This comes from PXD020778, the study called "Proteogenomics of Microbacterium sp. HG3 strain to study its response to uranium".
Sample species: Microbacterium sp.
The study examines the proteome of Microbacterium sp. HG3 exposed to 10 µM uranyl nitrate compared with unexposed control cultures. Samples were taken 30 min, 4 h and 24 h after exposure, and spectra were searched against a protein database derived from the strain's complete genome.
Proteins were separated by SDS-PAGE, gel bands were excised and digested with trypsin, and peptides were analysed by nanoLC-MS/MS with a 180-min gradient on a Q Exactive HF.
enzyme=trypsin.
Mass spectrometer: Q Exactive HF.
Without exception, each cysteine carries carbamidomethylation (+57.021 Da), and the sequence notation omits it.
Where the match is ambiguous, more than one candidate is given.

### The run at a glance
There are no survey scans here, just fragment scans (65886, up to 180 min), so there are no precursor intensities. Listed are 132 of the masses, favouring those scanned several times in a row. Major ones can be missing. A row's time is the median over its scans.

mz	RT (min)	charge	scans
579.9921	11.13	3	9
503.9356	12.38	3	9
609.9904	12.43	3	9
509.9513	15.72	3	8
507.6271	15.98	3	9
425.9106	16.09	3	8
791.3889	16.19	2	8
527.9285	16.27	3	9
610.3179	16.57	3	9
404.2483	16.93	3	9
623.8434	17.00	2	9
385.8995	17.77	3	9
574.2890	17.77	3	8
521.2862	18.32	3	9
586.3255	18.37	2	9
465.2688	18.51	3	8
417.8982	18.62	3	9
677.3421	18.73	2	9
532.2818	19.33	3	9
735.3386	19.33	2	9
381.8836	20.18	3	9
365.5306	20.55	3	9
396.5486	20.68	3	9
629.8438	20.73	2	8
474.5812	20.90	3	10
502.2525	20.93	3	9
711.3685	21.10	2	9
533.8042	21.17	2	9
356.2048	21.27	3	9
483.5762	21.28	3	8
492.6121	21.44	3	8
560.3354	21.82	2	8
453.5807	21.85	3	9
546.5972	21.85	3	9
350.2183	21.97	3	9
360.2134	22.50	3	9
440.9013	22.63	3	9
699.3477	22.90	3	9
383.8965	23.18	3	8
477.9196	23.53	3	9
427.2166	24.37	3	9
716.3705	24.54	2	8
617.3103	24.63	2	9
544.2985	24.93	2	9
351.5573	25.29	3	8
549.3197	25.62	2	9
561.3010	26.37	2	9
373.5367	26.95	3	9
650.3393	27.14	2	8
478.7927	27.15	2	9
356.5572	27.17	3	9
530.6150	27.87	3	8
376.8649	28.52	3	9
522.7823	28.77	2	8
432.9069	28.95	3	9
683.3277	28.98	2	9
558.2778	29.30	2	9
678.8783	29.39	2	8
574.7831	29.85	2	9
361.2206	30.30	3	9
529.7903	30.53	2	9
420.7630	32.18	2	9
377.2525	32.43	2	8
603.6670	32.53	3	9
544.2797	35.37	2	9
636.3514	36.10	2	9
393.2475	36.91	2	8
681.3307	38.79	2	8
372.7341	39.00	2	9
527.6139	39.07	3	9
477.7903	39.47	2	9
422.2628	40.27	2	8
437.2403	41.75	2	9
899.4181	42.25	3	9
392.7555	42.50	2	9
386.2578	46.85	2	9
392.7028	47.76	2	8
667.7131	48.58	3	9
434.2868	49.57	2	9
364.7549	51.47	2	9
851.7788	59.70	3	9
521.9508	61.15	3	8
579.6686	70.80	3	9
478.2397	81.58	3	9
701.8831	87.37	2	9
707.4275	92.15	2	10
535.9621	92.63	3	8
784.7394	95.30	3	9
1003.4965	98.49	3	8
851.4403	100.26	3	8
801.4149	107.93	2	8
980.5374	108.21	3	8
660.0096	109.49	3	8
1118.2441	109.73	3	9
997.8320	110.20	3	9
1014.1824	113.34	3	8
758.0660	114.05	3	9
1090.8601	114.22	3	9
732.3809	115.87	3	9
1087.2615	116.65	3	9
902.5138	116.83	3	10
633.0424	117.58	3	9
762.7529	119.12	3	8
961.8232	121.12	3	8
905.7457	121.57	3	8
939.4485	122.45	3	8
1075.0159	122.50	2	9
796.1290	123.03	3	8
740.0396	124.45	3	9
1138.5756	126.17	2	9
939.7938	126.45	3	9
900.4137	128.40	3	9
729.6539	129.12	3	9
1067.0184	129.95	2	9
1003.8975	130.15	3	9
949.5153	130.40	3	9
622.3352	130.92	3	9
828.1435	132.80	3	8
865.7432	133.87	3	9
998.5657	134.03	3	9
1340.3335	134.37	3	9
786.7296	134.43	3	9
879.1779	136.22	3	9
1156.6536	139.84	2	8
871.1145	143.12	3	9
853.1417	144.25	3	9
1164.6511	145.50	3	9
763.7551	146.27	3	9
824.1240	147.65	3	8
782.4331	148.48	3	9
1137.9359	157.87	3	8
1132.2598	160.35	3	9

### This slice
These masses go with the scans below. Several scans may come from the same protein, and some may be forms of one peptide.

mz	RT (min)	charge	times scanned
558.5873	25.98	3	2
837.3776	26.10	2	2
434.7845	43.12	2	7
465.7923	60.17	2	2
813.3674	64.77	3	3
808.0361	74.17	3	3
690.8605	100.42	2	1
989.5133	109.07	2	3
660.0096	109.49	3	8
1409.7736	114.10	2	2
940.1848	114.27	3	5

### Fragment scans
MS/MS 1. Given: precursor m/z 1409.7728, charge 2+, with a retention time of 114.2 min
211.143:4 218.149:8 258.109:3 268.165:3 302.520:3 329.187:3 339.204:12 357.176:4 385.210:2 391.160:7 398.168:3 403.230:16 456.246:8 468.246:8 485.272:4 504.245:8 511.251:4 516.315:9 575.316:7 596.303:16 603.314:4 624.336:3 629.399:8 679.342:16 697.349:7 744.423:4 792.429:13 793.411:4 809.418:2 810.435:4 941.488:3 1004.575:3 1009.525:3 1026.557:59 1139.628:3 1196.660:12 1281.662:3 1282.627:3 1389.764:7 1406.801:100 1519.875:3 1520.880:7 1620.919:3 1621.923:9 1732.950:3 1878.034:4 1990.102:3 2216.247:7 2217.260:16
Interpretation: GIVDAFPIQEQTIPLGLPGQDIIGQAK
Probability correct: 99%
Fragment assignments:
internal-PI: 211.143
y2: 218.149
internal-QE: 258.109
internal-PLG: 268.165
y3-NH3: 329.187
internal-PIQ: 339.204
internal-QDI: 357.176
b4: 385.210
internal-PGQD: 398.168
y4: 403.230
b5: 456.246
internal-PIQE: 468.246
internal-PGQDI: 511.251
y5: 516.315
a6: 575.316
internal-PIQEQ: 596.303
b6: 603.314
internal-PGQDII: 624.336
y6: 629.399
internal-PIQEQT: 697.349
y7: 744.423
y10-NH3: 1009.525
y10: 1026.557
y11: 1139.628
y12: 1196.660
b12-H2O: 1281.662
b12-NH3: 1282.627
y14-NH3: 1389.764
y14: 1406.801
y15: 1519.875
y16: 1620.919
y18: 1878.034
y21: 2216.247
y21 isotope: 2217.260

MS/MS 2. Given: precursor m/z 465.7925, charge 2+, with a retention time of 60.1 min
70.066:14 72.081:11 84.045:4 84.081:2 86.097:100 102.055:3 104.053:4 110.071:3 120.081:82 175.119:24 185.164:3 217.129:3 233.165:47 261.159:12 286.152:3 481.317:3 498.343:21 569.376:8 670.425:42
Interpretation: FLTAPILR
Probability correct: 99%
Fragment assignments:
immonium P: 70.066
immonium L/I: 86.097
immonium F: 120.081
y1: 175.119
a2: 233.165
b2: 261.159
y4-NH3: 481.317
y4: 498.343
y5: 569.376
y6: 670.425

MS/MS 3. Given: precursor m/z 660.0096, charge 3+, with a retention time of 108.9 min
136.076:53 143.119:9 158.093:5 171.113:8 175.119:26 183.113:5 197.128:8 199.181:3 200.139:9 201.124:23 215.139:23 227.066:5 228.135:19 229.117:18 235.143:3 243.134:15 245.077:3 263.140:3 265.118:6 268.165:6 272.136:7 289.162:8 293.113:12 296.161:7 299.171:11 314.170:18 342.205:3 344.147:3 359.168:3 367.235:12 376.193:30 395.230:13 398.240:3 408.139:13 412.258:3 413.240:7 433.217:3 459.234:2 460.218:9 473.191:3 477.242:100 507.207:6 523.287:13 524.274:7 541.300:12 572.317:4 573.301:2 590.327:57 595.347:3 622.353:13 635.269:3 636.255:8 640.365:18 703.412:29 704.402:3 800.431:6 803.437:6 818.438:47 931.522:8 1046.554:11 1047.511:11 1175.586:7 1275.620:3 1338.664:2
Interpretation: ELAVQVYEDIDLLTSNR
Probability correct: 99%
Fragment assignments:
immonium Y: 136.076
internal-AV-CO: 143.119
y1-NH3: 158.093
internal-AV: 171.113
y1: 175.119
internal-VQ-CO: 200.139
internal-DI-CO: 201.124
a2: 215.139
internal-ED-H2O: 227.066
internal-VQ: 228.135
internal-DI: 229.117
internal-VY-CO: 235.143
b2: 243.134
internal-ED: 245.077
internal-VY: 263.140
internal-YE-CO: 265.118
y2-NH3: 272.136
y2: 289.162
internal-YE: 293.113
b3-H2O: 296.161
internal-AVQ: 299.171
b3: 314.170
internal-IDL: 342.205
internal-DID: 344.147
y3-NH3: 359.168
y3: 376.193
b4-H2O: 395.230
internal-AVQV: 398.240
internal-YED: 408.139
internal-LAVQ: 412.258
b4: 413.240
y4-H2O: 459.234
y4-NH3: 460.218
internal-EDID: 473.191
y4: 477.242
internal-VYED: 507.207
b5-H2O: 523.287
b5-NH3: 524.274
b5: 541.300
y5-H2O: 572.317
y5-NH3: 573.301
y5: 590.327
b6-H2O: 622.353
b6: 640.365
y6: 703.412
y7-H2O: 800.431
b7: 803.437
y7: 818.438
y8: 931.522
y9: 1046.554
b9: 1047.511
y10: 1175.586
b11: 1275.620
y11: 1338.664

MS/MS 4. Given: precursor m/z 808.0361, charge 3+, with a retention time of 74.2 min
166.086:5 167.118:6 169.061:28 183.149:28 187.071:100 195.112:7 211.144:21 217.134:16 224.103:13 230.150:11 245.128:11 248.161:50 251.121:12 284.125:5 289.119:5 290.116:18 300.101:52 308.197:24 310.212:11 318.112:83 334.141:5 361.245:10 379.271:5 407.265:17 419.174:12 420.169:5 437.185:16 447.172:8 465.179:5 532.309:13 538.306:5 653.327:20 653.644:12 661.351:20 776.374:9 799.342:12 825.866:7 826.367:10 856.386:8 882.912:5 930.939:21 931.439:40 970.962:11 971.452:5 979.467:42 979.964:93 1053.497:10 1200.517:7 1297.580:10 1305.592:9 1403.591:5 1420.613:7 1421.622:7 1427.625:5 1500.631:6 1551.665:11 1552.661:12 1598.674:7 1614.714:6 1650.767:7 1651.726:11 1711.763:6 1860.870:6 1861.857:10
Interpretation: EGMFPPIVMDEERDDEGNITK
Probability correct: 99%
Fragment assignments:
internal-PP-CO: 167.118
b2-H2O: 169.061
internal-PI-CO: 183.149
b2: 187.071
internal-PP: 195.112
internal-PI: 211.144
internal-FP-CO: 217.134
y2-H2O: 230.150
internal-FP: 245.128
y2: 248.161
a3: 290.116
b3-H2O: 300.101
internal-PPI: 308.197
internal-PIV: 310.212
b3: 318.112
y3: 361.245
internal-PPIV: 407.265
a4: 437.185
b4-H2O: 447.172
b4: 465.179
y5: 532.309
internal-PPIVM: 538.306
y6: 661.351
y7: 776.374
y14++: 825.866
y14++ isotope: 826.367
y16++: 930.939
y16++ isotope: 931.439
y17++: 979.467
y17++ isotope: 979.964
y11: 1305.592
y12-NH3: 1403.591
y12: 1420.613
y12 isotope: 1421.622
y13: 1551.665
y13 isotope: 1552.661
y16: 1860.870

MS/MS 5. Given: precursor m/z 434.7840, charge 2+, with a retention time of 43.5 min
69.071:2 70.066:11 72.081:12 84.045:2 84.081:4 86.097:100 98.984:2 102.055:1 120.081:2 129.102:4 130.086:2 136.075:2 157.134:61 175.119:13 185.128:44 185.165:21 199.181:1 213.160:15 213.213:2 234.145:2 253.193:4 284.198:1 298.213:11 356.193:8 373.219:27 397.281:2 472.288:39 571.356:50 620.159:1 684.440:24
Interpretation: ALIVVPTR
Probability correct: 99%
Fragment assignments:
immonium P: 70.066
immonium V: 72.081
immonium L/I: 86.097
a2: 157.134
y1: 175.119
b2: 185.128
internal-IV-CO: 185.165
internal-IV: 213.160
b3: 298.213
y3-NH3: 356.193
y3: 373.219
b4: 397.281
y4: 472.288
y5: 571.356
y6: 684.440

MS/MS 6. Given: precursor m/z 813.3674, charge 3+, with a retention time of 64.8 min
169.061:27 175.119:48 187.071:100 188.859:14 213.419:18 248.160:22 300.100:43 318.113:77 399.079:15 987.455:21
Against scan 4, the neutral mass is about 15.99 Da heavier. Shared peaks include that scan's b2, b3 and y2. Moved by the same mass, divided by the ion's charge: scan 4's y17++ to 987.455.
Interpretation: EGMFPPIVM[Oxidation]DEERDDEGNITK
Probability correct: 60%
Fragment assignments:
b2-H2O: 169.061
b2: 187.071
y2: 248.160
b3-H2O: 300.100
b3: 318.113
y17++: 987.455

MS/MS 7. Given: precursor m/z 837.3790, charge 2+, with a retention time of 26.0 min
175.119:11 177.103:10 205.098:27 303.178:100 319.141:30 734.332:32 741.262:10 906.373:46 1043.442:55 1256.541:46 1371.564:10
Interpretation: GFNVGGVHGDMGQDQR
Probability correct: 99%
Fragment assignments:
y1: 175.119
a2: 177.103
b2: 205.098
y2: 303.178
b3: 319.141
y6: 734.332
y8: 906.373
y9: 1043.442
b13: 1256.541
b14: 1371.564

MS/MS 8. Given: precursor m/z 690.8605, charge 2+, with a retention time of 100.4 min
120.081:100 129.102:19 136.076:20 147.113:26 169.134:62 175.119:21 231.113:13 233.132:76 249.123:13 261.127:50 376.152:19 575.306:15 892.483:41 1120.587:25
Interpretation: M[Oxidation]LDLGFLADIEK
Probability correct: 90%
Fragment assignments:
immonium F: 120.081
y1-H2O: 129.102
y1: 147.113
a2: 233.132
b2: 261.127
b3: 376.152
y5: 575.306
y8: 892.483
y10: 1120.587

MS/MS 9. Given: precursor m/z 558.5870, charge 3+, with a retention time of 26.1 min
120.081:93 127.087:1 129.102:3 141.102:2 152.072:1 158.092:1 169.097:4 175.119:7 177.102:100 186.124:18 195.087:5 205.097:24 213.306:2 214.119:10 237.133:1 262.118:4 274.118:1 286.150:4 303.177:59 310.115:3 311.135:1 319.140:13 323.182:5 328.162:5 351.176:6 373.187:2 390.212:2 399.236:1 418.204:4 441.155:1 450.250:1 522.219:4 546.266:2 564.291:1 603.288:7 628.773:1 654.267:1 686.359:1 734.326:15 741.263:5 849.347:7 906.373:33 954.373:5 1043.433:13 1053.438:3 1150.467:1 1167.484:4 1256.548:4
Same neutral mass as scan 7, at another charge and at about the same time. The peaks in common include that scan's b2, b3, b13, y1, y2, y6, y8 and y9.
Interpretation: GFNVGGVHGDMGQDQR
Probability correct: 99%
Fragment assignments:
immonium F: 120.081
y1-NH3: 158.092
y1: 175.119
a2: 177.102
internal-NV-CO: 186.124
internal-HG: 195.087
b2: 205.097
internal-NV: 214.119
internal-VH: 237.133
internal-FN: 262.118
y2-NH3: 286.150
y2: 303.177
internal-HGD: 310.115
b3: 319.140
internal-NVGG: 328.162
internal-GGVH: 351.176
a4: 390.212
b4: 418.204
internal-HGDM: 441.155
y9++: 522.219
y4: 546.266
y5: 603.288
b13++: 628.773
y6: 734.326
y7: 849.347
y8: 906.373
y9: 1043.433
b13: 1256.548

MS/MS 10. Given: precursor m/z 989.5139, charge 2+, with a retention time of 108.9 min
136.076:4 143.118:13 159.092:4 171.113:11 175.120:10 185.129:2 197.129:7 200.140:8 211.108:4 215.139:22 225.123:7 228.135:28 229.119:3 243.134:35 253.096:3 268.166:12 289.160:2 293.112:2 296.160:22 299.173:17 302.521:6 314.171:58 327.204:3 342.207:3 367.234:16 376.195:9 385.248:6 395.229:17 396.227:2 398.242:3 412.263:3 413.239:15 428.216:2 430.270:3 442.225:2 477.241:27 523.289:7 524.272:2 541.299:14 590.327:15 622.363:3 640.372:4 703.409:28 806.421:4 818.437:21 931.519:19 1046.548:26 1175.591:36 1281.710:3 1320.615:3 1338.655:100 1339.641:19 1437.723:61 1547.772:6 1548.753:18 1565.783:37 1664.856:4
The same neutral mass as scan 3, in a different charge state and at about the same time. Shared peaks include that scan's y4, y5, y6, y7, y8, y9, y10 and y11.
Interpretation: ELAVQVYEDIDLLTSNR
Probability correct: 99%
Fragment assignments:
immonium Y: 136.076
internal-AV-CO: 143.118
internal-AV: 171.113
y1: 175.120
internal-LA: 185.129
internal-VQ-CO: 200.140
a2: 215.139
b2-H2O: 225.123
internal-VQ: 228.135
internal-DI: 229.119
b2: 243.134
y2: 289.160
internal-YE: 293.112
b3-H2O: 296.160
internal-AVQ: 299.173
b3: 314.171
internal-VQV: 327.204
y3: 376.195
a4: 385.248
b4-H2O: 395.229
internal-AVQV: 398.242
b4: 413.239
y4: 477.241
b5-H2O: 523.289
b5-NH3: 524.272
b5: 541.299
y5: 590.327
b6: 640.372
y6: 703.409
y7: 818.437
y8: 931.519
y9: 1046.548
y10: 1175.591
y11: 1338.655
y12: 1437.723
y13-H2O: 1547.772
y13-NH3: 1548.753
y13: 1565.783
y14: 1664.856

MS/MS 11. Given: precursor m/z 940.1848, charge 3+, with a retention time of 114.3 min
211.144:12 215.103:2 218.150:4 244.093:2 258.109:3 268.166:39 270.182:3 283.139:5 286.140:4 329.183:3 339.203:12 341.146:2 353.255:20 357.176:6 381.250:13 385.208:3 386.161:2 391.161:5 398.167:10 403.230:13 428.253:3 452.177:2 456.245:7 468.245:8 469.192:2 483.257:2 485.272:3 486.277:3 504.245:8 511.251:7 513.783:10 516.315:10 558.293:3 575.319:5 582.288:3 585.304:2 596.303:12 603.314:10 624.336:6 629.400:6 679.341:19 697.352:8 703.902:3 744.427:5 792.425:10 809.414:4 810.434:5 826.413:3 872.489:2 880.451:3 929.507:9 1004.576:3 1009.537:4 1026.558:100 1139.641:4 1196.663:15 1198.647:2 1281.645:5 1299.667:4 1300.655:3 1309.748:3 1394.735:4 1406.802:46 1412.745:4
The same neutral mass as scan 1, in a different charge state and at about the same time. Shared peaks include scan 1's y4, y5, y6, y7, y10, y11, y12 and y14.
Interpretation: GIVDAFPIQEQTIPLGLPGQDIIGQAK
Probability correct: 99%
Fragment assignments:
internal-PI: 211.144
internal-VD: 215.103
y2: 218.150
internal-QD: 244.093
internal-QE: 258.109
internal-PLG: 268.166
b3: 270.182
internal-PGQ: 283.139
internal-VDA: 286.140
y3-NH3: 329.183
internal-PIQ: 339.203
internal-QDI: 357.176
internal-IPLG: 381.250
b4: 385.208
internal-PGQD: 398.167
y4: 403.230
a5: 428.253
b5: 456.245
internal-PIQE: 468.245
internal-PGQDI: 511.251
y10++: 513.783
y5: 516.315
a6: 575.319
b6-H2O: 585.304
internal-PIQEQ: 596.303
b6: 603.314
internal-PGQDII: 624.336
y6: 629.400
internal-PIQEQT: 697.352
y14++: 703.902
y7: 744.427
y8: 872.489
y9: 929.507
y10-NH3: 1009.537
y10: 1026.558
y11: 1139.641
y12: 1196.663
b12-H2O: 1281.645
b12: 1299.667
y13: 1309.748
b13-H2O: 1394.735
y14: 1406.802
b13: 1412.745

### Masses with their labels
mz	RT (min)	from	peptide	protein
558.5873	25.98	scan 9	GFNVGGVHGDMGQDQR	RNA helicase (A0AAD3X5I7)
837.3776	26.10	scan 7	GFNVGGVHGDMGQDQR	RNA helicase (A0AAD3X5I7)
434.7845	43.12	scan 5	ALIVVPTR	RNA helicase (A0AAD3X5I7)
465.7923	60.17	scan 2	FLTAPILR	-
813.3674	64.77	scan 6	EGMFPPIVM[Oxidation]DEERDDEGNITK (uncertain)	-
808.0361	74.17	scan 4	EGMFPPIVMDEERDDEGNITK	-
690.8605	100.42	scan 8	M[Oxidation]LDLGFLADIEK	RNA helicase (A0AAD3X5I7)
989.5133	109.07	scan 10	ELAVQVYEDIDLLTSNR	RNA helicase (A0AAD3X5I7)
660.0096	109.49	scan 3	ELAVQVYEDIDLLTSNR	RNA helicase (A0AAD3X5I7)
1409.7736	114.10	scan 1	GIVDAFPIQEQTIPLGLPGQDIIGQAK	RNA helicase (A0AAD3X5I7)
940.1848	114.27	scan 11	GIVDAFPIQEQTIPLGLPGQDIIGQAK	RNA helicase (A0AAD3X5I7)

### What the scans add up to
- Scans 1, 3, 5, 7, 8, 9, 10 and 11: 5 peptides of RNA helicase (F6W70_05590, A0AAD3X5I7, Microbacterium maritypicum). These scans cover residues 21-47, 74-98, 157-168 and 267-282 of its 506 residues.